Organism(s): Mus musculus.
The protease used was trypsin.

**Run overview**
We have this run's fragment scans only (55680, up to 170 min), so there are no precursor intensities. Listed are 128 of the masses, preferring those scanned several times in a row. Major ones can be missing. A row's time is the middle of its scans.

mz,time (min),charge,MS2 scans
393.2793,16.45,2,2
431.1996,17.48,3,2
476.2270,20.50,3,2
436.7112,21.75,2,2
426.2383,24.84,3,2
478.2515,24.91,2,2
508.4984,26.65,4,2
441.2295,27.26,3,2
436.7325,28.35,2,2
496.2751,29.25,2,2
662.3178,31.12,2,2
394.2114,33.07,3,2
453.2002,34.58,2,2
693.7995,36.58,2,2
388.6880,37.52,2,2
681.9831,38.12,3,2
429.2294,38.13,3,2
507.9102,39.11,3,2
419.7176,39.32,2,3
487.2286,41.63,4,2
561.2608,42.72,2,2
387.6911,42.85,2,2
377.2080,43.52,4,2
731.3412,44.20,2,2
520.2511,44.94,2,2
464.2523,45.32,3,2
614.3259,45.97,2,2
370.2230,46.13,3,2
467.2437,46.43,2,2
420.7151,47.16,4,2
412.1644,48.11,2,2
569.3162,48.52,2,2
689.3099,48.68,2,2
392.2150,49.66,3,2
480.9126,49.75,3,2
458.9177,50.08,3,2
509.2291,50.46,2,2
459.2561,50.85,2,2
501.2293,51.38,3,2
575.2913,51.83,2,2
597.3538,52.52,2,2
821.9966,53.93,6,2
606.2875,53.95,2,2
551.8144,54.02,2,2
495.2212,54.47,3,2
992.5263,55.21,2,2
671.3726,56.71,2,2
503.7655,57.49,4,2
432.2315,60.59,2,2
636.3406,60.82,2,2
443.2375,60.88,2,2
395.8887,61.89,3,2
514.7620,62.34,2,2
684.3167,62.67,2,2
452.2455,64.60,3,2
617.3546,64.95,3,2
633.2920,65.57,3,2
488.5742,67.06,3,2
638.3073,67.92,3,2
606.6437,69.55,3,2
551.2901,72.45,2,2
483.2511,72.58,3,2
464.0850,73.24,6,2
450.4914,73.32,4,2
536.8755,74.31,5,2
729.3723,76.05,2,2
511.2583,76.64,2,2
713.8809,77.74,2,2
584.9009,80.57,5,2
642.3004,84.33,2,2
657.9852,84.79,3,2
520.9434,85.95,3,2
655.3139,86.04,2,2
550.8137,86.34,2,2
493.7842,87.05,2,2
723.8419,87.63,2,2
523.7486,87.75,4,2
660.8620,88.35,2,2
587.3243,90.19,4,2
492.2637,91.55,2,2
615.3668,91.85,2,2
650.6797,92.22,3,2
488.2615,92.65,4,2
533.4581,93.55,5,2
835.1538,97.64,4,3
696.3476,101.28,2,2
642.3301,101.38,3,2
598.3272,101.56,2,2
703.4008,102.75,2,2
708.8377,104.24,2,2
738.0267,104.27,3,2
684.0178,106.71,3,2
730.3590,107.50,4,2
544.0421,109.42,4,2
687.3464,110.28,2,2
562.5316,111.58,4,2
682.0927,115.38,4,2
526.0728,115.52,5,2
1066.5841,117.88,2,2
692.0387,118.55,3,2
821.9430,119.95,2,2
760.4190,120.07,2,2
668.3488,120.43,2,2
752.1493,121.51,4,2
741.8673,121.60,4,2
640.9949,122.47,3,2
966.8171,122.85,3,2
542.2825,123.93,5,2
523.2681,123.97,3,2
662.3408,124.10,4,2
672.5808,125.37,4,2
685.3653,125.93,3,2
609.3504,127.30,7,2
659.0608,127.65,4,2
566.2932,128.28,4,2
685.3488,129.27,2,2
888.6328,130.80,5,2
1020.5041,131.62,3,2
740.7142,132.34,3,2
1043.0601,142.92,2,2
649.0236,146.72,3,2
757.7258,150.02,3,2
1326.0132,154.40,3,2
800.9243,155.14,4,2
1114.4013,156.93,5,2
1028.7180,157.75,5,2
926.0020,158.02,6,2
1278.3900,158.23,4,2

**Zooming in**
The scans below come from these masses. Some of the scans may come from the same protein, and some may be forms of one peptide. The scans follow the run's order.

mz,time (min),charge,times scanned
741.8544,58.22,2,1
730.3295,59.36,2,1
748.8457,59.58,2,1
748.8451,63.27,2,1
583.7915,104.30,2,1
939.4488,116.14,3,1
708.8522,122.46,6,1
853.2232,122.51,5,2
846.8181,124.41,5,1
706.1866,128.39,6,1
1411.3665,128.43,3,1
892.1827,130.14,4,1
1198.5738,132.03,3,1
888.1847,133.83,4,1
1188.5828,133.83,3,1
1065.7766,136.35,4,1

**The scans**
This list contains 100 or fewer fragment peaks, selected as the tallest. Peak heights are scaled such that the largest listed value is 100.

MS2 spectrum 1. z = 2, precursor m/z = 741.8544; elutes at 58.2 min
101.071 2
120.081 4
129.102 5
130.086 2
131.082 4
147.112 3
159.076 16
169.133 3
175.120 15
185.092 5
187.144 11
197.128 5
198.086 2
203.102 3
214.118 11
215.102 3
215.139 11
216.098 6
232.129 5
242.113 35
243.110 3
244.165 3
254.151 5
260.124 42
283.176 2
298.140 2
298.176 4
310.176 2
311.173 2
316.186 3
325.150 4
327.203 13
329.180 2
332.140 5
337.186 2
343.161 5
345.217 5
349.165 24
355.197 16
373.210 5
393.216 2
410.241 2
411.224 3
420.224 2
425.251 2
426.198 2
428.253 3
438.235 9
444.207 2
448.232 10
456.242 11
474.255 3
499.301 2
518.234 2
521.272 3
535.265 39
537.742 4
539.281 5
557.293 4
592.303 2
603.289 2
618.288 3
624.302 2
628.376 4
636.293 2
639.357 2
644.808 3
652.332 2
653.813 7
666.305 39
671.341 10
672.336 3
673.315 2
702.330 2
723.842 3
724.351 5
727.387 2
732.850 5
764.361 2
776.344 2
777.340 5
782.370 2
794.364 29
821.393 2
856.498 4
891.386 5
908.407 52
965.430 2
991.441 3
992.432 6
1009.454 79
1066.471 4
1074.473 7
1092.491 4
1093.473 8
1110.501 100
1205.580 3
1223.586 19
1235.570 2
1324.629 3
Annotation: 175.12 (y1 +R); 349.17 (y2 +C(pam)); 448.23 (y3 +V); 535.27 (y4 +S); 666.31 (y5 +M); 794.36 (y6 +Q); 908.41 (y7 +N); 1009.45 (y8 +T); 1110.50 (y9 +T); 1223.59 (y10 +L); 1324.63 (y11 +T); 159.08 (b2 +TG); 260.12 (b3 +T); 373.21 (b4 +L); 474.26 (b5 +T); 332.14 (y2-NH3); 518.23 (y4-NH3); 777.34 (y6-NH3); 891.39 (y7-NH3); 991.44 (y8-H2O); 992.43 (y8-NH3); 1092.49 (y9-H2O); 1093.47 (y9-NH3); 1205.58 (y10-H2O); 603.29 (y10-H2O^2); 653.81 (y11-H2O^2); 242.11 (b3-H2O); 355.20 (b4-H2O); 456.24 (b5-H2O); 557.29 (b6-H2O); 671.34 (b7-H2O); 131.08 (a2); 232.13 (a3); 732.85 (parent-H2O^2); 185.09 (int TT-H2O); 187.14 (int TL-CO); 197.13 (int TL-H2O); 198.09 (int TN-H2O); 203.10 (int TT); 215.14 (int TL); 216.10 (int TN); 243.11 (int NQ); 298.18 (int TLT-H2O); 316.19 (int TLT); 101.07 (immonium Q)
Leading candidate: TGTLTTNQMSVC(pam)R - 0.90
Protein: Sarcoplasmic/endoplasmic reticulum calcium ATPase 2 (Atp2a2, O55143) (or a close relative)

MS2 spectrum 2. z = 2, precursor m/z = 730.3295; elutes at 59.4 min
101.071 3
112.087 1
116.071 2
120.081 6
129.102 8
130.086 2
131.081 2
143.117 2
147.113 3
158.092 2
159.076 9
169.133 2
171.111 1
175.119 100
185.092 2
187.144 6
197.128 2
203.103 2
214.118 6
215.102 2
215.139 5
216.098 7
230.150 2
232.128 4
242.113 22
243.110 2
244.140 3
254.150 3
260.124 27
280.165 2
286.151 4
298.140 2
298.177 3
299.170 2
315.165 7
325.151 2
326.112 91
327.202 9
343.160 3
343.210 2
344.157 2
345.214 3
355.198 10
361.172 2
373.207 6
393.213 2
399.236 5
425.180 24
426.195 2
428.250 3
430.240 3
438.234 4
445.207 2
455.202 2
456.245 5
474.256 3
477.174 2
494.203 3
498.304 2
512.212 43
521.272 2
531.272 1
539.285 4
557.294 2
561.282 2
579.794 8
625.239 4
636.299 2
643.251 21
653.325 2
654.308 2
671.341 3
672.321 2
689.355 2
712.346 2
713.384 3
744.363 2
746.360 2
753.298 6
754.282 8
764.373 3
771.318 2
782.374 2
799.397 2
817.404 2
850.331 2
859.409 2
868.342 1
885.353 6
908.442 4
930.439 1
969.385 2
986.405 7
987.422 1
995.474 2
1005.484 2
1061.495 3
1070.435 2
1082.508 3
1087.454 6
Relative to scan 1, the neutral mass is about 23.05 Da lighter. Shared peaks include that scan's b2, b3, b4, b5 and y1. Moved by the same mass: that scan's y2 to 326.11, y3 to 425.18, y4 to 512.21, y5 to 643.25, y6 to 771.32.
Annotation: 175.12 (y1 +R); 326.11 (y2 +C(triox)); 425.18 (y3 +V); 512.21 (y4 +S); 643.25 (y5 +M); 771.32 (y6 +Q); 885.35 (y7 +N); 986.41 (y8 +T); 1087.45 (y9 +T); 159.08 (b2 +TG); 260.12 (b3 +T); 373.21 (b4 +L); 474.26 (b5 +T); 817.40 (b8 +TNQ); 158.09 (y1-NH3); 494.20 (y4-H2O); 625.24 (y5-H2O); 753.30 (y6-H2O); 754.28 (y6-NH3); 242.11 (b3-H2O); 355.20 (b4-H2O); 456.25 (b5-H2O); 557.29 (b6-H2O); 671.34 (b7-H2O); 672.32 (b7-NH3); 799.40 (b8-H2O); 930.44 (b9-H2O); 131.08 (a2); 232.13 (a3); 345.21 (a4); 185.09 (int TT-H2O); 187.14 (int TL-CO); 197.13 (int TL-H2O); 203.10 (int TT); 215.14 (int TL); 216.10 (int TN); 243.11 (int NQ); 344.16 (int TNQ); 101.07 (immonium Q); 112.09 (immonium R-NH3)
Leading candidate: TGTLTTNQMSVC(triox)R - 0.90
Protein: Sarcoplasmic/endoplasmic reticulum calcium ATPase 2 (Atp2a2, O55143) (or a close relative)

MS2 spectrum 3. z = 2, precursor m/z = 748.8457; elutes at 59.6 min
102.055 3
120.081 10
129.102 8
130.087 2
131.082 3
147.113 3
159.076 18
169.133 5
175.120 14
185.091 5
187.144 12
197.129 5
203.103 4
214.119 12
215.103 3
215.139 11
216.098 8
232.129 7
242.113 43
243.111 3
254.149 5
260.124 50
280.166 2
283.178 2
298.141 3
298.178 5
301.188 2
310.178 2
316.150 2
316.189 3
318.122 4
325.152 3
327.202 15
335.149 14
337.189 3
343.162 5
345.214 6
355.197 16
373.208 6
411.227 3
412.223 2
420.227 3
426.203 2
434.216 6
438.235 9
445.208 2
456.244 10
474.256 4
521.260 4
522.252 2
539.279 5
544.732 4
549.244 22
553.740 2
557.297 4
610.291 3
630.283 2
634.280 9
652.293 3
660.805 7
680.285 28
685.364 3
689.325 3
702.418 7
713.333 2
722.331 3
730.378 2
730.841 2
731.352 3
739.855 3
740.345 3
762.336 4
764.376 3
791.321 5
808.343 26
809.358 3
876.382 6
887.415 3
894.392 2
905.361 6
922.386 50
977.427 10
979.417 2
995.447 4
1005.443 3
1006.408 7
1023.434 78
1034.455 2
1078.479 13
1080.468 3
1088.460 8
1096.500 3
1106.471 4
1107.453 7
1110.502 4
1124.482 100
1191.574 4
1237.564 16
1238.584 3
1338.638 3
Compared with scan 1, the neutral mass is about 13.98 Da heavier. Recurring here: scan 1's b2, b3, b4, b5 and y1. Moved by the same mass: that scan's y4 to 549.24, y5 to 680.29, y6 to 808.34, y7 to 922.39, y8 to 1023.43.
Annotation: 175.12 (y1 +R); 335.15 (y2 +C(cam)); 434.22 (y3 +V); 549.24 (y4 +S(fo)); 680.29 (y5 +M); 808.34 (y6 +Q); 922.39 (y7 +N); 1023.43 (y8 +T); 1124.48 (y9 +T); 1237.56 (y10 +L); 159.08 (b2 +TG); 260.12 (b3 +T); 373.21 (b4 +L); 474.26 (b5 +T); 318.12 (y2-NH3); 791.32 (y6-NH3); 905.36 (y7-NH3); 1006.41 (y8-NH3); 1106.47 (y9-H2O); 1107.45 (y9-NH3); 553.74 (y9-H2O^2); 660.81 (y11-H2O^2); 242.11 (b3-H2O); 355.20 (b4-H2O); 456.24 (b5-H2O); 557.30 (b6-H2O); 131.08 (a2); 232.13 (a3); 345.21 (a4); 185.09 (int TT-H2O); 187.14 (int TL-CO); 197.13 (int TL-H2O); 203.10 (int TT); 215.10 (int S(fo)V); 215.14 (int TL); 216.10 (int TN); 243.11 (int NQ)
Leading candidate: TGTLTTNQMS(fo)VC(cam)R - 0.90
Protein: Sarcoplasmic/endoplasmic reticulum calcium ATPase 2 (Atp2a2, O55143) (or a close relative)

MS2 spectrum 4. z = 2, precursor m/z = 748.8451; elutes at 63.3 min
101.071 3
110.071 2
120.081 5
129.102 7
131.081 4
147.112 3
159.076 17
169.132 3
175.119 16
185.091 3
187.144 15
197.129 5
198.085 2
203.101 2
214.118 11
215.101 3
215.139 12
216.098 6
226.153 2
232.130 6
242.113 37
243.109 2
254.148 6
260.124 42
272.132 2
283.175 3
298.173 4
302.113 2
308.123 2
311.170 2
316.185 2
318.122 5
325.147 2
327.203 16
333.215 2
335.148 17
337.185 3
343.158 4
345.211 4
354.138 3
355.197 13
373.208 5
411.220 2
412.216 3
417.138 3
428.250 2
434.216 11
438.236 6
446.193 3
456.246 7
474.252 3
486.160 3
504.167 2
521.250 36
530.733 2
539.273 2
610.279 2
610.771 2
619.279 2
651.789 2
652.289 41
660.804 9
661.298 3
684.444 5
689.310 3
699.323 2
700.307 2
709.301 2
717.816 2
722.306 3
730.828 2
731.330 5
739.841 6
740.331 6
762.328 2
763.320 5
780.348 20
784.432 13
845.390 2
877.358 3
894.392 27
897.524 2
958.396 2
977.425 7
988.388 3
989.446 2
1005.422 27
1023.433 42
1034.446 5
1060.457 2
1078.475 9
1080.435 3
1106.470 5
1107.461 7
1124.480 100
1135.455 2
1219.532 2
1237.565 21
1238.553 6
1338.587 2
Same precursor as scan 3, but 4 min later. A modification may sit on another residue here, which would move the fragments between the two sites. The peaks in common include scan 3's b4, b5, y1, y2, y3, y8, y9 and y10.
Annotation: 175.12 (y1 +R); 335.15 (y2 +C(cam)); 434.22 (y3 +V); 521.25 (y4 +S); 652.29 (y5 +M); 780.35 (y6 +Q); 894.39 (y7 +N); 1023.43 (y8 +T(fo)); 1124.48 (y9 +T); 1237.57 (y10 +L); 159.08 (b2 +TG); 260.12 (b3 +T); 373.21 (b4 +L); 474.25 (b5 +T); 845.39 (b8 +T(fo)NQ); 318.12 (y2-NH3); 763.32 (y6-NH3); 877.36 (y7-NH3); 1005.42 (y8-H2O); 1106.47 (y9-H2O); 1107.46 (y9-NH3); 610.28 (y10-H2O^2); 610.77 (y10-NH3^2); 660.80 (y11-H2O^2); 661.30 (y11-NH3^2); 689.31 (y12-H2O^2); 242.11 (b3-H2O); 355.20 (b4-H2O); 456.25 (b5-H2O); 699.32 (b7-H2O); 131.08 (a2); 232.13 (a3); 345.21 (a4); 739.84 (parent-H2O^2); 740.33 (parent-NH3^2); 187.14 (int TL-CO); 197.13 (int TL-H2O); 215.14 (int TL); 243.11 (int NQ); 298.17 (int TLT-H2O); 316.19 (int TLT); 101.07 (immonium Q)
Leading candidate: TGTLTT(fo)NQMSVC(cam)R - 0.90
Protein: Sarcoplasmic/endoplasmic reticulum calcium ATPase 2 (Atp2a2, O55143) (or a close relative)

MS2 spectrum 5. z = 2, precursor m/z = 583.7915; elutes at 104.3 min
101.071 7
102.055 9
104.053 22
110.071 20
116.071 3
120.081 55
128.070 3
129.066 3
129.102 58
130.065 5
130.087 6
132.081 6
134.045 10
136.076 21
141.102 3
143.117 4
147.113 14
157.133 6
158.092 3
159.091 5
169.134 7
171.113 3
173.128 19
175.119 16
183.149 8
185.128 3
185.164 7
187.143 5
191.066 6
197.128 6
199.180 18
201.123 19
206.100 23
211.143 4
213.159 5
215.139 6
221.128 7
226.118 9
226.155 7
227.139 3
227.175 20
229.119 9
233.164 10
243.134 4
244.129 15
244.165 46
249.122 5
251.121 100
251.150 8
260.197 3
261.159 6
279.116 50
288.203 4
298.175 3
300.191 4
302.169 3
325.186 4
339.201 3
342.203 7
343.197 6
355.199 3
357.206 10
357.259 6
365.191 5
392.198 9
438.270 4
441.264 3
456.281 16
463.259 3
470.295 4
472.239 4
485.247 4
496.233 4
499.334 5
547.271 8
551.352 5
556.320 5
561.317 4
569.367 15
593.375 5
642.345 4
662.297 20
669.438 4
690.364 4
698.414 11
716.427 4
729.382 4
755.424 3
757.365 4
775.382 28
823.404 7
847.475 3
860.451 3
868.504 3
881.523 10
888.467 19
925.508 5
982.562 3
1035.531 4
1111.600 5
Annotation: 134.05 (y1 +D); 191.07 (y2 +G); 547.27 (y5 +KVE); 662.30 (y6 +D); 775.38 (y7 +L); 888.47 (y8 +I); 1035.53 (y9 +F); 279.12 (b2 +MF); 392.20 (b3 +I); 847.48 (b7); 757.37 (y7-H2O); 251.12 (a2); 342.20 (int ILD); 343.20 (int DKV); 456.28 (int LDKV); 470.30 (int ILDK); 472.24 (int DKVE); 102.06 (immonium E); 104.05 (immonium M); 120.08 (immonium F)
Leading candidate: MFILDKVEGD - 0.99
Protein: Sarcoplasmic/endoplasmic reticulum calcium ATPase 2 (Atp2a2, O55143)

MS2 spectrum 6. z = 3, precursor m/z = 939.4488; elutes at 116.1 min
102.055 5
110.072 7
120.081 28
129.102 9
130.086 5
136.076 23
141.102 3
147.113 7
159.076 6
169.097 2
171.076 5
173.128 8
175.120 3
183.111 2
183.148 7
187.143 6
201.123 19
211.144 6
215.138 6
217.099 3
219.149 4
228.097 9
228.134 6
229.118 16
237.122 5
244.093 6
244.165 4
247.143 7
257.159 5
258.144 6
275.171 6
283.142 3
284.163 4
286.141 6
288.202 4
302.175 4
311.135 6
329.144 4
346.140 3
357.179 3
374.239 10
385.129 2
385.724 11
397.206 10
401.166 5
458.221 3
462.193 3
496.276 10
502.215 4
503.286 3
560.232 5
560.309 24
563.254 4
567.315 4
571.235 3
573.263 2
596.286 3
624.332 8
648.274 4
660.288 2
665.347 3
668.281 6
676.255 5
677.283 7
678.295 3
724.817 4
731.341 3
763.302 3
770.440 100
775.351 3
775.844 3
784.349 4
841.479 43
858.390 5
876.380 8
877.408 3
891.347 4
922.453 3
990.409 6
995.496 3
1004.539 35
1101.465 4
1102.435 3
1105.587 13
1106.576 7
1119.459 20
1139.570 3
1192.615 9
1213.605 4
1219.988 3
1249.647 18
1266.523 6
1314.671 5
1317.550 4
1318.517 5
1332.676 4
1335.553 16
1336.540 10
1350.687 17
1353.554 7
Annotation: 147.11 (y1 +K); 275.17 (y2 +Q); 374.24 (y3 +V); 503.29 (y4 +E); 560.31 (y5 +G); 770.44 (y7 +PI); 385.72 (y7^2); 841.48 (y8 +A); 1004.54 (y9 +Y); 1105.59 (y10 +T); 1192.62 (y11 +S); 1249.65 (y12 +G); 1350.69 (y13 +T); 229.12 (b2 +VE); 286.14 (b3 +G); 401.17 (b4 +D); 502.22 (b5 +T); 676.26 (b6 +C(pam)); 763.30 (b7 +S); 876.38 (b8 +L); 990.41 (b9 +N); 1119.46 (b10 +E); 1266.52 (b11 +F); 1353.55 (b12 +S); 129.10 (y1-H2O); 130.09 (y1-NH3); 257.16 (y2-H2O); 1332.68 (y13-H2O); 1101.47 (b10-H2O); 1102.44 (b10-NH3); 1335.55 (b12-H2O); 1336.54 (b12-NH3); 201.12 (a2); 258.14 (a3); 141.10 (int AP-CO); 159.08 (int TG); 169.10 (int AP); 183.15 (int PI-CO); 187.14 (int IT-CO); 211.14 (int PI); 215.14 (int IT); 228.13 (int LN); 244.09 (int NE); 357.18 (int LNE); 397.21 (int PIGE); 496.28 (int PIGEV); 624.33 (int PIGEVQ); 102.06 (immonium E); 120.08 (immonium F); 136.08 (immonium Y)
Leading candidate: VEGDTC(pam)SLNEFSITGSTYAPIGEVQK - 0.75 or something else - 0.25
Protein: Sarcoplasmic/endoplasmic reticulum calcium ATPase 2 (Atp2a2, O55143), if the peptide is right

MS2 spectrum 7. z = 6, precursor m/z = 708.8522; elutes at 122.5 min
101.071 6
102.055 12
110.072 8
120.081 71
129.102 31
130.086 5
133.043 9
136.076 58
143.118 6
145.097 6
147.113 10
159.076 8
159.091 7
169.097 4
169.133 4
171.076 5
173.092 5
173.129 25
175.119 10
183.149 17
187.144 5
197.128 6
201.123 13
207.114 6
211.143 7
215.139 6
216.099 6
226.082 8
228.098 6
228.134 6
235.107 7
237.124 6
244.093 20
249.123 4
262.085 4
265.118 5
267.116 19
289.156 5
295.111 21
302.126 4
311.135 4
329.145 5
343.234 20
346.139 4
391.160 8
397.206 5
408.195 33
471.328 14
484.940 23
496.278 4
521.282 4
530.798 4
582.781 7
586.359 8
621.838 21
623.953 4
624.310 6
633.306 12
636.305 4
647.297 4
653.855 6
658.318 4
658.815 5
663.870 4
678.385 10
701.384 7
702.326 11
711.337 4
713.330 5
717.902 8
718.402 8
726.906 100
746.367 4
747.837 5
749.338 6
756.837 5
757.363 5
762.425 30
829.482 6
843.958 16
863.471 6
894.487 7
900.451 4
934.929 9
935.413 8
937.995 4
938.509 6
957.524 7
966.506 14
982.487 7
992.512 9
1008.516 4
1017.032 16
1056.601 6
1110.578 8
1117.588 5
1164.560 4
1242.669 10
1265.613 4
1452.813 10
Annotation: 147.11 (y1 +K); 343.23 (y3 +PV); 471.33 (y4 +K); 586.36 (y5 +D); 701.38 (y6 +D); 829.48 (y7 +K); 1056.60 (y9 +VQ); 1242.67 (y11 +GE); 621.84 (y11^2); 678.39 (y12^2 +I); 1452.81 (y13 +P); 726.91 (y13^2); 484.94 (y13^3); 762.43 (y14^2 +A); 843.96 (y15^2 +Y); 894.49 (y16^2 +T); 938.00 (y17^2 +S); 966.51 (y18^2 +G); 1017.03 (y19^2 +T); 295.11 (b2 +M(ox)F); 408.20 (b3 +I); 521.28 (b4 +L); 636.31 (b5 +D); 863.47 (b7 +KV); 992.51 (b8 +E); 1164.56 (b10 +GD); 582.78 (b10^2); 1265.61 (b11 +T); 633.31 (b11^2); 713.33 (b12^2 +C(cam)); 756.84 (b13^2 +S); 934.93 (b16^2 +LNE); 129.10 (y1-H2O); 130.09 (y1-NH3); 717.90 (y13-H2O^2); 1008.52 (y19-NH3^2); 747.84 (b13-H2O^2); 267.12 (a2); 159.08 (int TG); 169.10 (int AP); 169.13 (int PV-CO); 173.13 (int SL-CO); 183.15 (int PI-CO); 187.14 (int IT-CO); 197.13 (int PV); 201.12 (int SL); 207.11 (int FS-CO); 211.14 (int PI); 215.14 (int IT); 216.10 (int NE-CO); 226.08 (int NE-H2O); 228.13 (int LN); 235.11 (int FS); 237.12 (int TY-CO); 244.09 (int NE); 262.09 (int TC(cam)); 265.12 (int TY); 391.16 (int NEF); 397.21 (int PIGE); 496.28 (int PIGEV); 101.07 (immonium Q); 102.06 (immonium E); 120.08 (immonium F); 133.04 (immonium C(cam)); 136.08 (immonium Y); 718.40 (y13-H2O^2+i)
Leading candidate: M(ox)FILDKVEGDTC(cam)SLNEFSITGSTYAPIGEVQKDDKPVK - 0.99
Protein: Sarcoplasmic/endoplasmic reticulum calcium ATPase 2 (Atp2a2, O55143)

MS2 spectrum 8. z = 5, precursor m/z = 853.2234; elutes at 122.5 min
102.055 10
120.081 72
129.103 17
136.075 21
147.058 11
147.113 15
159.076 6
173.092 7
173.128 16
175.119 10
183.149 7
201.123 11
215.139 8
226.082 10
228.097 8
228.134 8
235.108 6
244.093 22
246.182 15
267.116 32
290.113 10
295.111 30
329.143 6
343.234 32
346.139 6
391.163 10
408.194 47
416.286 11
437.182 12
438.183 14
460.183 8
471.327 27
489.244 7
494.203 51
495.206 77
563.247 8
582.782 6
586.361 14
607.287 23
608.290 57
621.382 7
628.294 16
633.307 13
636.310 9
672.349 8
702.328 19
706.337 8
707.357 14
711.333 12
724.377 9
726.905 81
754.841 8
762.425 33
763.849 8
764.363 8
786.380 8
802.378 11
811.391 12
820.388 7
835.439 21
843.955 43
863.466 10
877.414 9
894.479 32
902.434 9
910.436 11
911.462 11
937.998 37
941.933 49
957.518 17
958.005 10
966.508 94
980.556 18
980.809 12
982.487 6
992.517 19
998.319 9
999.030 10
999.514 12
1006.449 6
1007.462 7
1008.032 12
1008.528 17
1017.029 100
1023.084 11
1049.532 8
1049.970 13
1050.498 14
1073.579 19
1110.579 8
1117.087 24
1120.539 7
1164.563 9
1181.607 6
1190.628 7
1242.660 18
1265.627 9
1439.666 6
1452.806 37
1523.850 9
Relative to scan 7, the neutral mass is about 14.01 Da heavier. Recurring here: that scan's y13, y13^2, y14^2, y15^2, y16^2, y17^2, y18^2 and y19^2. Moved by the same mass, divided by the ion's charge: that scan's b13^2 to 763.85, b16^2 to 941.93.
Annotation: 147.11 (y1 +K); 246.18 (y2 +V); 343.23 (y3 +P); 471.33 (y4 +K); 586.36 (y5 +D); 1242.66 (y11); 1452.81 (y13 +PI); 726.91 (y13^2); 1523.85 (y14 +A); 762.43 (y14^2); 843.96 (y15^2 +Y); 894.48 (y16^2 +T); 938.00 (y17^2 +S); 966.51 (y18^2 +G); 1017.03 (y19^2 +T); 1073.58 (y20^2 +I); 1117.09 (y21^2 +S); 1190.63 (y22^2 +F); 295.11 (b2 +M(ox)F); 408.19 (b3 +I); 636.31 (b5 +LD); 863.47 (b7 +KV); 992.52 (b8 +E); 1049.53 (b9 +G); 1164.56 (b10 +D); 582.78 (b10^2); 633.31 (b11^2 +T); 1439.67 (b12 +C(pam)); 763.85 (b13^2 +S); 820.39 (b14^2 +L); 877.41 (b15^2 +N); 941.93 (b16^2 +E); 129.10 (y1-H2O); 835.44 (y15-NH3^2); 958.01 (y18-NH3^2); 1008.03 (y19-H2O^2); 1008.53 (y19-NH3^2); 1181.61 (y22-H2O^2); 711.33 (b12-H2O^2); 754.84 (b13-H2O^2); 811.39 (b14-H2O^2); 1006.45 (b17-H2O^2); 1049.97 (b18-H2O^2); 267.12 (a2); 159.08 (int TG); 173.13 (int SL-CO); 201.12 (int SL); 215.14 (int IT); 226.08 (int NE-H2O); 228.13 (int LN); 235.11 (int FS); 244.09 (int NE); 391.16 (int NEF); 102.06 (immonium E); 120.08 (immonium F); 136.08 (immonium Y)
Leading candidate: M(ox)FILDKVEGDTC(pam)SLNEFSITGSTYAPIGEVQKDDKPVK - 0.90
Protein: Sarcoplasmic/endoplasmic reticulum calcium ATPase 2 (Atp2a2, O55143)

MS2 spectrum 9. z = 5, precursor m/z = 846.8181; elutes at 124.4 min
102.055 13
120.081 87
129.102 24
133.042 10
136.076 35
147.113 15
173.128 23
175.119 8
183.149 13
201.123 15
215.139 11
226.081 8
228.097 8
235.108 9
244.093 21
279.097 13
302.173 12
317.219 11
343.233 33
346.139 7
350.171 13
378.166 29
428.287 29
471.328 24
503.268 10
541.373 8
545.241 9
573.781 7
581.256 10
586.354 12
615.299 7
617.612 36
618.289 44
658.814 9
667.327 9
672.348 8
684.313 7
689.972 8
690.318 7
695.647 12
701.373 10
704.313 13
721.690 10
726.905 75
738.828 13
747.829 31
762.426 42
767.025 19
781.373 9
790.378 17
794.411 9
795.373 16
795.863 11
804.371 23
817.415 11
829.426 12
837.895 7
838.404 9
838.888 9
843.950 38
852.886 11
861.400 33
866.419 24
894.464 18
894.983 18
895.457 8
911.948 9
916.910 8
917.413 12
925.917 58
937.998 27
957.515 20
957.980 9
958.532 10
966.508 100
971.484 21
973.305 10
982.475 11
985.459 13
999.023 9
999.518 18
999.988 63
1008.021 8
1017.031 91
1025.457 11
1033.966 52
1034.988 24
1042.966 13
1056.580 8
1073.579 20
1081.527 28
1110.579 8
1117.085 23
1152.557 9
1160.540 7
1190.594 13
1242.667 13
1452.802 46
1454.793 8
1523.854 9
Against scan 7, the neutral mass is about 18.02 Da lighter. Shared peaks include that scan's y11, y13, y13^2, y14^2, y15^2, y17^2, y18^2 and y19^2. Moved by the same mass, divided by the ion's charge: scan 7's b5 to 618.29, b10^2 to 573.78, b12^2 to 704.31, b13^2 to 747.83, b16^2 to 925.92.
Annotation: 147.11 (y1 +K); 343.23 (y3 +PV); 471.33 (y4 +K); 586.35 (y5 +D); 701.37 (y6 +D); 1242.67 (y11); 1452.80 (y13 +PI); 726.91 (y13^2); 1523.85 (y14 +A); 762.43 (y14^2); 843.95 (y15^2 +Y); 894.46 (y16^2 +T); 938.00 (y17^2 +S); 966.51 (y18^2 +G); 1017.03 (y19^2 +T); 1073.58 (y20^2 +I); 1117.09 (y21^2 +S); 817.42 (y37^5); 618.29 (b5); 573.78 (b10^2); 704.31 (b12^2 +TC(cam)); 747.83 (b13^2 +S); 804.37 (b14^2 +L); 861.40 (b15^2 +N); 925.92 (b16^2 +E); 1042.97 (b18^2 +FS); 129.10 (y1-H2O); 957.52 (y18-H2O^2); 957.98 (y18-NH3^2); 1008.02 (y19-H2O^2); 503.27 (b4-H2O); 615.30 (b11-H2O^2); 738.83 (b13-H2O^2); 795.37 (b14-H2O^2); 795.86 (b14-NH3^2); 852.89 (b15-NH3^2); 916.91 (b16-H2O^2); 917.41 (b16-NH3^2); 1033.97 (b18-H2O^2); 173.13 (int SL-CO); 201.12 (int SL); 215.14 (int IT); 226.08 (int NE-H2O); 235.11 (int FS); 244.09 (int NE); 302.17 (int SIT); 102.06 (immonium E); 120.08 (immonium F); 133.04 (immonium C(cam)); 136.08 (immonium Y)
Leading candidate: M(ox)FILD(-h2o)KVEGDTC(cam)SLNEFSITGSTYAPIGEVQKDDKPVK - 0.60 or M(ox)FILDKVEGD(-h2o)TC(cam)SLNEFSITGSTYAPIGEVQKDDKPVK - 0.10 or something else - 0.30
The fragments leave the site open.
Protein: Sarcoplasmic/endoplasmic reticulum calcium ATPase 2 (Atp2a2, O55143), if the peptide is right

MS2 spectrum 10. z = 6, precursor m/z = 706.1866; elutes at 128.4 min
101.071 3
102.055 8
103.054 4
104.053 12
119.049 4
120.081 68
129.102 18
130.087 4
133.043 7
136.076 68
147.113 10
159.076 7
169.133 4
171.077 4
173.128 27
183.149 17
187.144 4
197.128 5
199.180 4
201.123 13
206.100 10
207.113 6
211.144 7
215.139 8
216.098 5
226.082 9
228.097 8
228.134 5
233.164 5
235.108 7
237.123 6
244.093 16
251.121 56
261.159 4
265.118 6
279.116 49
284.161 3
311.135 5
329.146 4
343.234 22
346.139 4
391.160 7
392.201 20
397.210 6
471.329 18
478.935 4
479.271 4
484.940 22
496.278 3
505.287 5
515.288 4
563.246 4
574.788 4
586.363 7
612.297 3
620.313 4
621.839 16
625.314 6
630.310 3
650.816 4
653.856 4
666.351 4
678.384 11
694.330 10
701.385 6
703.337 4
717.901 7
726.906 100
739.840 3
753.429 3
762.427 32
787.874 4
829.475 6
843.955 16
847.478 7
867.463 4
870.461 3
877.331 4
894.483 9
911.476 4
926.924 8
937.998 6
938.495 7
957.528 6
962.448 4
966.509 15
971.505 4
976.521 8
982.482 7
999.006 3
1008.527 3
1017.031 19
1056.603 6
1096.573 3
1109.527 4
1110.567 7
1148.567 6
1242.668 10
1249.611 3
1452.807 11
Against scan 7, this peptide measures about 15.99 Da lighter. Recurring here: that scan's y13^2, y13^3, y14^2, y15^2, y16^2, y17^2, y18^2 and y19^2. Moved by the same mass: scan 7's b2 to 279.12, b3 to 392.20, b4 to 505.29, b5 to 620.31, b7 to 847.48.
Annotation: 147.11 (y1 +K); 343.23 (y3 +PV); 471.33 (y4 +K); 586.36 (y5 +D); 701.39 (y6 +D); 829.48 (y7 +K); 957.53 (y8 +Q); 479.27 (y8^2); 1056.60 (y9 +V); 1242.67 (y11 +GE); 621.84 (y11^2); 678.38 (y12^2 +I); 1452.81 (y13 +P); 726.91 (y13^2); 484.94 (y13^3); 762.43 (y14^2 +A); 843.96 (y15^2 +Y); 894.48 (y16^2 +T); 938.00 (y17^2 +S); 966.51 (y18^2 +G); 1017.03 (y19^2 +T); 279.12 (b2 +MF); 392.20 (b3 +I); 505.29 (b4 +L); 620.31 (b5 +D); 847.48 (b7 +KV); 976.52 (b8 +E); 1148.57 (b10 +GD); 574.79 (b10^2); 1249.61 (b11 +T); 625.31 (b11^2); 926.92 (b16^2); 129.10 (y1-H2O); 130.09 (y1-NH3); 717.90 (y13-H2O^2); 753.43 (y14-H2O^2); 1008.53 (y19-NH3^2); 739.84 (b13-H2O^2); 251.12 (a2); 159.08 (int TG); 169.13 (int PV-CO); 173.13 (int SL-CO); 183.15 (int PI-CO); 187.14 (int IT-CO); 197.13 (int PV); 201.12 (int SL); 207.11 (int FS-CO); 211.14 (int PI); 215.14 (int IT); 216.10 (int NE-CO); 226.08 (int NE-H2O); 228.13 (int LN); 233.16 (int FI-CO); 235.11 (int FS); 237.12 (int TY-CO); 244.09 (int NE); 261.16 (int FI); 265.12 (int TY); 391.16 (int NEF); 397.21 (int PIGE); 496.28 (int PIGEV); 101.07 (immonium Q); 102.06 (immonium E); 104.05 (immonium M); 120.08 (immonium F); 133.04 (immonium C(cam)); 136.08 (immonium Y); 938.50 (y17^2+i)
Leading candidate: MFILDKVEGDTC(cam)SLNEFSITGSTYAPIGEVQKDDKPVK - 0.99
Protein: Sarcoplasmic/endoplasmic reticulum calcium ATPase 2 (Atp2a2, O55143)

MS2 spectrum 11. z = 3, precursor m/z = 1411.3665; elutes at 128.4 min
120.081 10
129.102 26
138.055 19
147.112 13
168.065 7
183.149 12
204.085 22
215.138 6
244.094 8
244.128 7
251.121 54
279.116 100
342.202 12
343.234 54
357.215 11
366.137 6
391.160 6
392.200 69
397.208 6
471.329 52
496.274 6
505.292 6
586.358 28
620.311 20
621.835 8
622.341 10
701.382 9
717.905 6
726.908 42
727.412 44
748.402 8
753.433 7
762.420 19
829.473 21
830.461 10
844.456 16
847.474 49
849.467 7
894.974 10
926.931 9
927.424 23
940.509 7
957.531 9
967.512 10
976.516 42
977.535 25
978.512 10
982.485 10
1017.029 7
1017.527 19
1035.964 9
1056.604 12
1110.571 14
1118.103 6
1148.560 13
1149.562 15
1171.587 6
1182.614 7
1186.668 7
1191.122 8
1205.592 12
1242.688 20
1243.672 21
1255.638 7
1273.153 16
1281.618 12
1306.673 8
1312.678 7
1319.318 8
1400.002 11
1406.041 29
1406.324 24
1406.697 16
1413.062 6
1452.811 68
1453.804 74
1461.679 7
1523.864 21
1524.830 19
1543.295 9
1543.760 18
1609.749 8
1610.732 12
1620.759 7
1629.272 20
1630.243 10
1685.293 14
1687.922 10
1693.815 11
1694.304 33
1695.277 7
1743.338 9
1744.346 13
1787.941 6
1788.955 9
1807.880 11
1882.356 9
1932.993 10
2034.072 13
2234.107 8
Same neutral mass as scan 10, in a different charge state and at about the same time. The peaks in common include scan 10's y8, y9, y11, y11^2, y13, y13^2, y14^2 and y19^2.
Annotation: 147.11 (y1 +K); 343.23 (y3 +PV); 471.33 (y4 +K); 586.36 (y5 +D); 701.38 (y6 +D); 829.47 (y7 +K); 957.53 (y8 +Q); 1056.60 (y9 +V); 1242.69 (y11 +GE); 621.84 (y11^2); 1452.81 (y13 +PI); 726.91 (y13^2); 1523.86 (y14 +A); 762.42 (y14^2); 1787.94 (y16 +TY); 1017.03 (y19^2 +TGS); 279.12 (b2 +MF); 392.20 (b3 +I); 505.29 (b4 +L); 620.31 (b5 +D); 748.40 (b6 +K); 847.47 (b7 +V); 976.52 (b8 +E); 1148.56 (b10 +GD); 1609.75 (b14); 926.93 (b16^2 +NE); 129.10 (y1-H2O); 940.51 (y8-NH3); 717.91 (y13-H2O^2); 753.43 (y14-H2O^2); 830.46 (b7-NH3); 1629.27 (b30-H2O^2); 1693.82 (b31-NH3^2); 251.12 (a2); 215.14 (int IT); 244.09 (int NE); 244.13 (int DK); 342.20 (int ILD); 357.22 (int LDK); 391.16 (int NEF); 397.21 (int PIGE); 496.27 (int PIGEV); 120.08 (immonium F); 622.34 (y11^2+i); 727.41 (y13^2+i); 1149.56 (b10+i); 1453.80 (y13+i); 1694.30 (b31-NH3^2+i); 1788.96 (y16+i)
Leading candidate: MFILDKVEGDTC(cam)SLNEFSITGSTYAPIGEVQKDDKPVK - 0.99
Protein: Sarcoplasmic/endoplasmic reticulum calcium ATPase 2 (Atp2a2, O55143)

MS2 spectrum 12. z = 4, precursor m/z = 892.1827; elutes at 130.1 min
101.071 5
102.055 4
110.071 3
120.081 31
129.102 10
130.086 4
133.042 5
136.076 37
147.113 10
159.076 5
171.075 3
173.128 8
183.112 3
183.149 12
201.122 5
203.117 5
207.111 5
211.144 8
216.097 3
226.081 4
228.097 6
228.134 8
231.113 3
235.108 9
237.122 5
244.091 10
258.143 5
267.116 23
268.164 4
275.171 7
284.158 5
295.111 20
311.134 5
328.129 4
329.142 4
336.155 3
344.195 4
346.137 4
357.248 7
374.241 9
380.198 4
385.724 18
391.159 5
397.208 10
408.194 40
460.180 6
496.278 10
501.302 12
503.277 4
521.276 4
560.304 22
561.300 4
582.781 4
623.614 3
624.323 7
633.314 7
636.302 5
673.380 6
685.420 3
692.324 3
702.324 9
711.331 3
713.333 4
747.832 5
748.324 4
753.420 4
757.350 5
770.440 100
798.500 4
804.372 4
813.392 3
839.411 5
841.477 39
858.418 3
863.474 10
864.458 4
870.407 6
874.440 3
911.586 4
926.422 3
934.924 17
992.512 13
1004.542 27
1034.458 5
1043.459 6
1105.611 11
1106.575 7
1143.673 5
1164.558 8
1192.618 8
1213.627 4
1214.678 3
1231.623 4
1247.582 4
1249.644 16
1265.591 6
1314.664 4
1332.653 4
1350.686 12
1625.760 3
Relative to scan 7, this peptide measures about 682.37 Da lighter. The peaks in common include scan 7's b8, b10, b10^2, b11, b11^2, b12^2, b16^2 and y1. Shifted by that mass, divided by the ion's charge: scan 7's y9 to 374.24 (y3 here), y11 to 560.30 (y5 here), y13 to 770.44 (y7 here), y13^2 to 385.72 (y7^2 here).
Annotation: 147.11 (y1 +K); 275.17 (y2 +Q); 374.24 (y3 +V); 503.28 (y4 +E); 560.30 (y5 +G); 673.38 (y6 +I); 770.44 (y7 +P); 385.72 (y7^2); 841.48 (y8 +A); 1004.54 (y9 +Y); 1192.62 (y11 +ST); 1249.64 (y12 +G); 1350.69 (y13 +T); 295.11 (b2 +M(ox)F); 408.19 (b3 +I); 521.28 (b4 +L); 636.30 (b5 +D); 863.47 (b7 +KV); 992.51 (b8 +E); 1164.56 (b10 +GD); 582.78 (b10^2); 1265.59 (b11 +T); 633.31 (b11^2); 713.33 (b12^2 +C(cam)); 1625.76 (b14 +SL); 813.39 (b14^2); 870.41 (b15^2 +N); 934.92 (b16^2 +E); 129.10 (y1-H2O); 130.09 (y1-NH3); 258.14 (y2-NH3); 753.42 (y7-NH3); 1231.62 (y12-H2O); 231.11 (b2-CH4SO); 344.20 (b3-CH4SO); 1247.58 (b11-H2O); 747.83 (b13-H2O^2); 748.32 (b13-NH3^2); 804.37 (b14-H2O^2); 926.42 (b16-NH3^2); 1043.46 (b18-NH3^2); 267.12 (a2); 380.20 (a3); 159.08 (int TG); 173.13 (int SL-CO); 183.11 (int SL-H2O); 183.15 (int PI-CO); 201.12 (int SL); 207.11 (int FS-CO); 211.14 (int PI); 216.10 (int NE-CO); 226.08 (int NE-H2O); 228.13 (int LN); 235.11 (int FS); 244.09 (int NE); 268.16 (int PIG); 336.16 (int TYA); 391.16 (int NEF); 397.21 (int PIGE); 496.28 (int PIGEV); 101.07 (immonium Q); 102.06 (immonium E); 120.08 (immonium F); 133.04 (immonium C(cam)); 136.08 (immonium Y)
Leading candidate: M(ox)FILDKVEGDTC(cam)SLNEFSITGSTYAPIGEVQK - 0.99
Protein: Sarcoplasmic/endoplasmic reticulum calcium ATPase 2 (Atp2a2, O55143)

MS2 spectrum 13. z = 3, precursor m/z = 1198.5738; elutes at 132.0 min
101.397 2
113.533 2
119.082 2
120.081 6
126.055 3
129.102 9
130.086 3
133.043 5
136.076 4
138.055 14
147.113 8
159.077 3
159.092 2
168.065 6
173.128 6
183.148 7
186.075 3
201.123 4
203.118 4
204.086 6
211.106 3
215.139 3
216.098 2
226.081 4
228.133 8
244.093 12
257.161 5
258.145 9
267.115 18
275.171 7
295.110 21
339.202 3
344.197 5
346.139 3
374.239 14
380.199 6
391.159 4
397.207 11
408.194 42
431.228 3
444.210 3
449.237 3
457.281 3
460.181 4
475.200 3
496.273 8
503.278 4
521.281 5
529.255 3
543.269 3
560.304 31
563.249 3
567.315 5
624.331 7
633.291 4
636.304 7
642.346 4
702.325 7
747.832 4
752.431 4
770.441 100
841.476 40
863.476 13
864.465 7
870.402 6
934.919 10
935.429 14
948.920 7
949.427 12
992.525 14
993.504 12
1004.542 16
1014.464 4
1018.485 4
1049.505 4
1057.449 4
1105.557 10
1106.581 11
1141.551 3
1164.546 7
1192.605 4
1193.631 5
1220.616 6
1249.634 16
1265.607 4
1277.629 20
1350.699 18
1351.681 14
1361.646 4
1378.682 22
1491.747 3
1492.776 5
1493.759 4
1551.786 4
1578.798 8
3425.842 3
Annotation: 147.11 (y1 +K); 275.17 (y2 +Q); 374.24 (y3 +V); 503.28 (y4 +E); 560.30 (y5 +G); 770.44 (y7 +PI); 841.48 (y8 +A); 1004.54 (y9 +Y); 1220.62 (y11 +S(fo)T); 1277.63 (y12 +G); 1378.68 (y13 +T); 1491.75 (y14 +I); 1578.80 (y15 +S); 295.11 (b2 +M(ox)F); 408.19 (b3 +I); 521.28 (b4 +L); 636.30 (b5 +D); 863.48 (b7 +KV); 1164.55 (b10 +EGD); 1265.61 (b11 +T); 870.40 (b15^2); 934.92 (b16^2 +E); 129.10 (y1-H2O); 130.09 (y1-NH3); 257.16 (y2-H2O); 258.15 (y2-NH3); 543.27 (y5-NH3); 752.43 (y7-H2O); 1361.65 (y13-NH3); 344.20 (b3-CH4SO); 457.28 (b4-CH4SO); 747.83 (b13-H2O^2); 267.12 (a2); 380.20 (a3); 159.08 (int TG); 173.13 (int SL-CO); 201.12 (int SL); 215.14 (int IT); 216.10 (int NE-CO); 226.08 (int NE-H2O); 228.13 (int LN); 244.09 (int NE); 339.20 (int APIG); 391.16 (int NEF); 397.21 (int PIGE); 444.21 (int SLNE); 449.24 (int FSIT); 475.20 (int C(cam)SLN); 496.27 (int PIGEV); 624.33 (int PIGEVQ); 120.08 (immonium F); 133.04 (immonium C(cam)); 136.08 (immonium Y); 935.43 (b16^2+i)
Leading candidate: M(ox)FILDKVEGDTC(cam)SLNEFSITGS(fo)TYAPIGEVQK - 0.50 or M(ox)FILDKVEGDTC(cam)SLNEFSITGST(fo)YAPIGEVQK - 0.30 or M(ox)FILDKVEGDTC(cam)SLNEFSIT(fo)GSTYAPIGEVQK - 0.10
The fragments leave the site open.
Protein: Sarcoplasmic/endoplasmic reticulum calcium ATPase 2 (Atp2a2, O55143)

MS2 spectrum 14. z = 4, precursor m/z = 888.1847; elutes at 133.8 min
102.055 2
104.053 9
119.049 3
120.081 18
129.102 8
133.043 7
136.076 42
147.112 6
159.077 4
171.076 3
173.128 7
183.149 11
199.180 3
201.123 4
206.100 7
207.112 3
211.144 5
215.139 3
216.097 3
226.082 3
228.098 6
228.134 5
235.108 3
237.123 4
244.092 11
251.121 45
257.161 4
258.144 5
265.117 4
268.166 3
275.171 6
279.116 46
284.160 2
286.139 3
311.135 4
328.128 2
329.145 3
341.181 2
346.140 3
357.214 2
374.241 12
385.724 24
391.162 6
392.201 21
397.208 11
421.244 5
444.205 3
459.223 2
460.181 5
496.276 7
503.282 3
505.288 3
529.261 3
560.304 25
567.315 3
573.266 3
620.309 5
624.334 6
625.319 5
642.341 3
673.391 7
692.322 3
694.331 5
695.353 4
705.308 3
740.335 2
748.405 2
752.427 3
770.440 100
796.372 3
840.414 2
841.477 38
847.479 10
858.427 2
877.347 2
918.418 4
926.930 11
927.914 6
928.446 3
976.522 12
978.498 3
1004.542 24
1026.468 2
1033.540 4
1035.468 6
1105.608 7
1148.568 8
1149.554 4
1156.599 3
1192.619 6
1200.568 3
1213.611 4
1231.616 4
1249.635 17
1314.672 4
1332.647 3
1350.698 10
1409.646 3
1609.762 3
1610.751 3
Compared with scan 12, the neutral mass is about 15.99 Da lighter. Recurring here: scan 12's y5, y6, y7, y7^2, y8, y9, y11 and y13. Moved by the same mass: scan 12's b2 to 279.12, b3 to 392.20, b4 to 505.29, b5 to 620.31, b7 to 847.48.
Annotation: 147.11 (y1 +K); 275.17 (y2 +Q); 374.24 (y3 +V); 503.28 (y4 +E); 560.30 (y5 +G); 673.39 (y6 +I); 770.44 (y7 +P); 385.72 (y7^2); 841.48 (y8 +A); 421.24 (y8^2); 1004.54 (y9 +Y); 1192.62 (y11 +ST); 1350.70 (y13 +TG); 279.12 (b2 +MF); 392.20 (b3 +I); 505.29 (b4 +L); 620.31 (b5 +D); 748.41 (b6 +K); 847.48 (b7 +V); 976.52 (b8 +E); 1033.54 (b9 +G); 1148.57 (b10 +D); 625.32 (b11^2 +T); 1409.65 (b12 +C(cam)); 1609.76 (b14 +SL); 926.93 (b16^2 +NE); 129.10 (y1-H2O); 257.16 (y2-H2O); 258.14 (y2-NH3); 357.21 (y3-NH3); 752.43 (y7-H2O); 1231.62 (b11-H2O); 740.34 (b13-NH3^2); 796.37 (b14-H2O^2); 918.42 (b16-NH3^2); 1035.47 (b18-NH3^2); 251.12 (a2); 159.08 (int TG); 173.13 (int SL-CO); 183.15 (int PI-CO); 201.12 (int SL); 207.11 (int FS-CO); 211.14 (int PI); 215.14 (int IT); 216.10 (int NE-CO); 226.08 (int NE-H2O); 228.13 (int LN); 235.11 (int FS); 237.12 (int TY-CO); 244.09 (int NE); 265.12 (int TY); 268.17 (int PIG); 286.14 (int VEG); 391.16 (int NEF); 397.21 (int PIGE); 496.28 (int PIGEV); 624.33 (int PIGEVQ); 102.06 (immonium E); 104.05 (immonium M); 120.08 (immonium F); 133.04 (immonium C(cam)); 136.08 (immonium Y)
Leading candidate: MFILDKVEGDTC(cam)SLNEFSITGSTYAPIGEVQK - 0.99
Protein: Sarcoplasmic/endoplasmic reticulum calcium ATPase 2 (Atp2a2, O55143)

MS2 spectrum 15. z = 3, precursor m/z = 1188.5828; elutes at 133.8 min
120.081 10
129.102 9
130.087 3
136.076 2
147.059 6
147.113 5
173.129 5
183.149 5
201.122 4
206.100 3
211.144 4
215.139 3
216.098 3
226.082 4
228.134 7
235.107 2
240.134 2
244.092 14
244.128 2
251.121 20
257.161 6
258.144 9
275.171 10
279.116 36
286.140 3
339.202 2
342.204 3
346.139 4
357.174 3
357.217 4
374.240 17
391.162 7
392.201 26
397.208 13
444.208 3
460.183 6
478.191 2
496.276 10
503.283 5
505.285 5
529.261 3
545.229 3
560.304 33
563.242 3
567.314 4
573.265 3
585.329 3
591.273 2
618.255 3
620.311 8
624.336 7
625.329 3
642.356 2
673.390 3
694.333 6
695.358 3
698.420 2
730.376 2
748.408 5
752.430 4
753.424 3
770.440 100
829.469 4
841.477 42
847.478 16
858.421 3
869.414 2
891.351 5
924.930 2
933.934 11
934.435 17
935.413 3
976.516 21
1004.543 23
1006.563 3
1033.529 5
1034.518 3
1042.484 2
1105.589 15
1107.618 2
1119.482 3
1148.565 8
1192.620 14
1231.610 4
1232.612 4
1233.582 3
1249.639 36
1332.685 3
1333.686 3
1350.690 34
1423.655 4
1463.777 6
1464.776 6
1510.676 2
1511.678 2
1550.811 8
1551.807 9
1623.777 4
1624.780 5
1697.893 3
Against scan 14, the neutral mass is about 14.02 Da heavier. Recurring here: scan 14's y4, y5, y6, y7, y8, y9, y11 and y13. Moved by the same mass, divided by the ion's charge: that scan's b12 to 1423.66, b14 to 1623.78, b16^2 to 933.93.
Annotation: 147.11 (y1 +K); 275.17 (y2 +Q); 374.24 (y3 +V); 503.28 (y4 +E); 560.30 (y5 +G); 673.39 (y6 +I); 770.44 (y7 +P); 841.48 (y8 +A); 1004.54 (y9 +Y); 1105.59 (y10 +T); 1192.62 (y11 +S); 1249.64 (y12 +G); 625.33 (y12^2); 1350.69 (y13 +T); 1463.78 (y14 +I); 1550.81 (y15 +S); 279.12 (b2 +MF); 392.20 (b3 +I); 505.29 (b4 +L); 620.31 (b5 +D); 748.41 (b6 +K); 847.48 (b7 +V); 976.52 (b8 +E); 1033.53 (b9 +G); 1148.57 (b10 +D); 1423.66 (b12 +TC(pam)); 1623.78 (b14 +SL); 869.41 (b15^2 +N); 933.93 (b16^2 +E); 129.10 (y1-H2O); 130.09 (y1-NH3); 257.16 (y2-H2O); 258.14 (y2-NH3); 357.22 (y3-NH3); 752.43 (y7-H2O); 1232.61 (y12-NH3); 1332.69 (y13-H2O); 829.47 (b7-H2O); 1231.61 (b11-H2O); 924.93 (b16-H2O^2); 251.12 (a2); 173.13 (int SL-CO); 183.15 (int PI-CO); 201.12 (int SL); 211.14 (int PI); 215.14 (int IT); 216.10 (int NE-CO); 226.08 (int NE-H2O); 228.13 (int LN); 235.11 (int FS); 244.09 (int NE); 244.13 (int DK); 286.14 (int VEG); 339.20 (int APIG); 342.20 (int ILD); 357.17 (int LNE); 391.16 (int NEF); 397.21 (int PIGE); 444.21 (int SLNE); 478.19 (int NEFS); 496.28 (int PIGEV); 624.34 (int PIGEVQ); 120.08 (immonium F); 136.08 (immonium Y); 934.44 (b16^2+i); 1333.69 (y13-H2O+i); 1464.78 (y14+i); 1551.81 (y15+i); 1624.78 (b14+i)
Leading candidate: MFILDKVEGDTC(pam)SLNEFSITGSTYAPIGEVQK - 0.75 or something else - 0.25
Protein: Sarcoplasmic/endoplasmic reticulum calcium ATPase 2 (Atp2a2, O55143), if the peptide is right

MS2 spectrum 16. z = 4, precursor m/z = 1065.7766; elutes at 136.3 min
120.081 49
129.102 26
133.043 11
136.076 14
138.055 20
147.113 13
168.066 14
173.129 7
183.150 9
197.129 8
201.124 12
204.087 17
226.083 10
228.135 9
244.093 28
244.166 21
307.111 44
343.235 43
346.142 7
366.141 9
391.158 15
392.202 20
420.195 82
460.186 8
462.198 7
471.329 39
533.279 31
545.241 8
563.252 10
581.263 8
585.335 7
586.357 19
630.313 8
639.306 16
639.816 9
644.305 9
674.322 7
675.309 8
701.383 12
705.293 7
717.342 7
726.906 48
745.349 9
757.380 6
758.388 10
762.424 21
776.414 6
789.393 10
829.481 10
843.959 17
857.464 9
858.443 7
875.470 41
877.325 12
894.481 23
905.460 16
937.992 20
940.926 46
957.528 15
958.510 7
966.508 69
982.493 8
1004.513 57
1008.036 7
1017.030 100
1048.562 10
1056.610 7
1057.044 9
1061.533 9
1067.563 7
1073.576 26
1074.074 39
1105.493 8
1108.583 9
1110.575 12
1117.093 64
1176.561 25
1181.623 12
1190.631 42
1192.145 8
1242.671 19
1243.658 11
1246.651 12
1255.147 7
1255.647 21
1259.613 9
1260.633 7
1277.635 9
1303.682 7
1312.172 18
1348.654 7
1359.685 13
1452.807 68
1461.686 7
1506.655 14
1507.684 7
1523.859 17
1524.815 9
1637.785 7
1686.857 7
Compared with scan 11, this peptide measures about 28.00 Da heavier. Shared peaks include scan 11's y8, y9, y11, y13, y13^2, y14, y14^2 and y19^2. Shifted by that mass: that scan's b2 to 307.11, b3 to 420.20, b4 to 533.28, b7 to 875.47, b8 to 1004.51.
Annotation: 147.11 (y1 +K); 343.24 (y3 +PV); 471.33 (y4 +K); 586.36 (y5 +D); 701.38 (y6 +D); 829.48 (y7 +K); 957.53 (y8 +Q); 1056.61 (y9 +V); 1242.67 (y11 +GE); 1452.81 (y13 +PI); 726.91 (y13^2); 1523.86 (y14 +A); 762.42 (y14^2); 843.96 (y15^2 +Y); 894.48 (y16^2 +T); 937.99 (y17^2 +S); 966.51 (y18^2 +G); 1017.03 (y19^2 +T); 1073.58 (y20^2 +I); 1117.09 (y21^2 +S); 1190.63 (y22^2 +F); 1255.15 (y23^2 +E); 1312.17 (y24^2 +N); 307.11 (b2 +(fo)-MF); 420.20 (b3 +I); 533.28 (b4 +L); 875.47 (b7 +DKV); 1004.51 (b8 +E); 1061.53 (b9 +G); 1176.56 (b10 +D); 639.31 (b11^2 +T); 940.93 (b16^2); 129.10 (y1-H2O); 1008.04 (y19-H2O^2); 1108.58 (y21-NH3^2); 1181.62 (y22-H2O^2); 758.39 (b6-H2O); 857.46 (b7-H2O); 858.44 (b7-NH3); 1506.66 (b13-H2O); 392.20 (a3); 173.13 (int SL-CO); 197.13 (int PV); 201.12 (int SL); 226.08 (int NE-H2O); 228.14 (int LN); 244.09 (int NE); 120.08 (immonium F); 133.04 (immonium C(cam)); 136.08 (immonium Y); 1074.07 (y20^2+i); 1255.65 (y23^2+i)
Leading candidate: (fo)-MFILDKVEGDTC(cam)SLNEFSITGSTYAPIGEVQKDDKPVK - 0.75 or something else - 0.25
Protein: Sarcoplasmic/endoplasmic reticulum calcium ATPase 2 (Atp2a2, O55143), if the peptide is right

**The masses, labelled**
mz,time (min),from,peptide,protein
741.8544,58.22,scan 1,TGTLTTNQMSVC(pam)R,Atp2a2 (or a close relative)
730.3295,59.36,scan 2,TGTLTTNQMSVC(triox)R,Atp2a2 (or a close relative)
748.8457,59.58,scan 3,TGTLTTNQMS(fo)VC(cam)R,Atp2a2 (or a close relative)
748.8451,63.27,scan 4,TGTLTT(fo)NQMSVC(cam)R,Atp2a2 (or a close relative)
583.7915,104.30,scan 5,MFILDKVEGD,Atp2a2
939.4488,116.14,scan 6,VEGDTC(pam)SLNEFSITGSTYAPIGEVQK (uncertain),"Atp2a2, if the peptide is right"
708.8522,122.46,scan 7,M(ox)FILDKVEGDTC(cam)SLNEFSITGSTYAPIGEVQKDDKPVK,Atp2a2
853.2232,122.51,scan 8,M(ox)FILDKVEGDTC(pam)SLNEFSITGSTYAPIGEVQKDDKPVK,Atp2a2
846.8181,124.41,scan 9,M(ox)FILD(-h2o)KVEGDTC(cam)SLNEFSITGSTYAPIGEVQKDDKPVK (uncertain),"Atp2a2, if the peptide is right"
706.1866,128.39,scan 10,MFILDKVEGDTC(cam)SLNEFSITGSTYAPIGEVQKDDKPVK,Atp2a2
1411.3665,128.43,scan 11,MFILDKVEGDTC(cam)SLNEFSITGSTYAPIGEVQKDDKPVK,Atp2a2
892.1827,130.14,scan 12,M(ox)FILDKVEGDTC(cam)SLNEFSITGSTYAPIGEVQK,Atp2a2
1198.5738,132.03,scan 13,M(ox)FILDKVEGDTC(cam)SLNEFSITGS(fo)TYAPIGEVQK (site uncertain),Atp2a2
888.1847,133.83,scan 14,MFILDKVEGDTC(cam)SLNEFSITGSTYAPIGEVQK,Atp2a2
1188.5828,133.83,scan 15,MFILDKVEGDTC(pam)SLNEFSITGSTYAPIGEVQK (uncertain),"Atp2a2, if the peptide is right"
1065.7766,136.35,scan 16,(fo)-MFILDKVEGDTC(cam)SLNEFSITGSTYAPIGEVQKDDKPVK (uncertain),"Atp2a2, if the peptide is right"

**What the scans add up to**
- Scans 1, 2, 3, 4, 5, 7, 8, 10, 11, 12, 13 and 14: 4 peptides of Sarcoplasmic/endoplasmic reticulum calcium ATPase 2 (Atp2a2, O55143). These scans cover residues 353-403 of its 1044 residues. 1 of the peptides could also come from a close relative. Scans 6, 9, 15 and 16 may belong here too.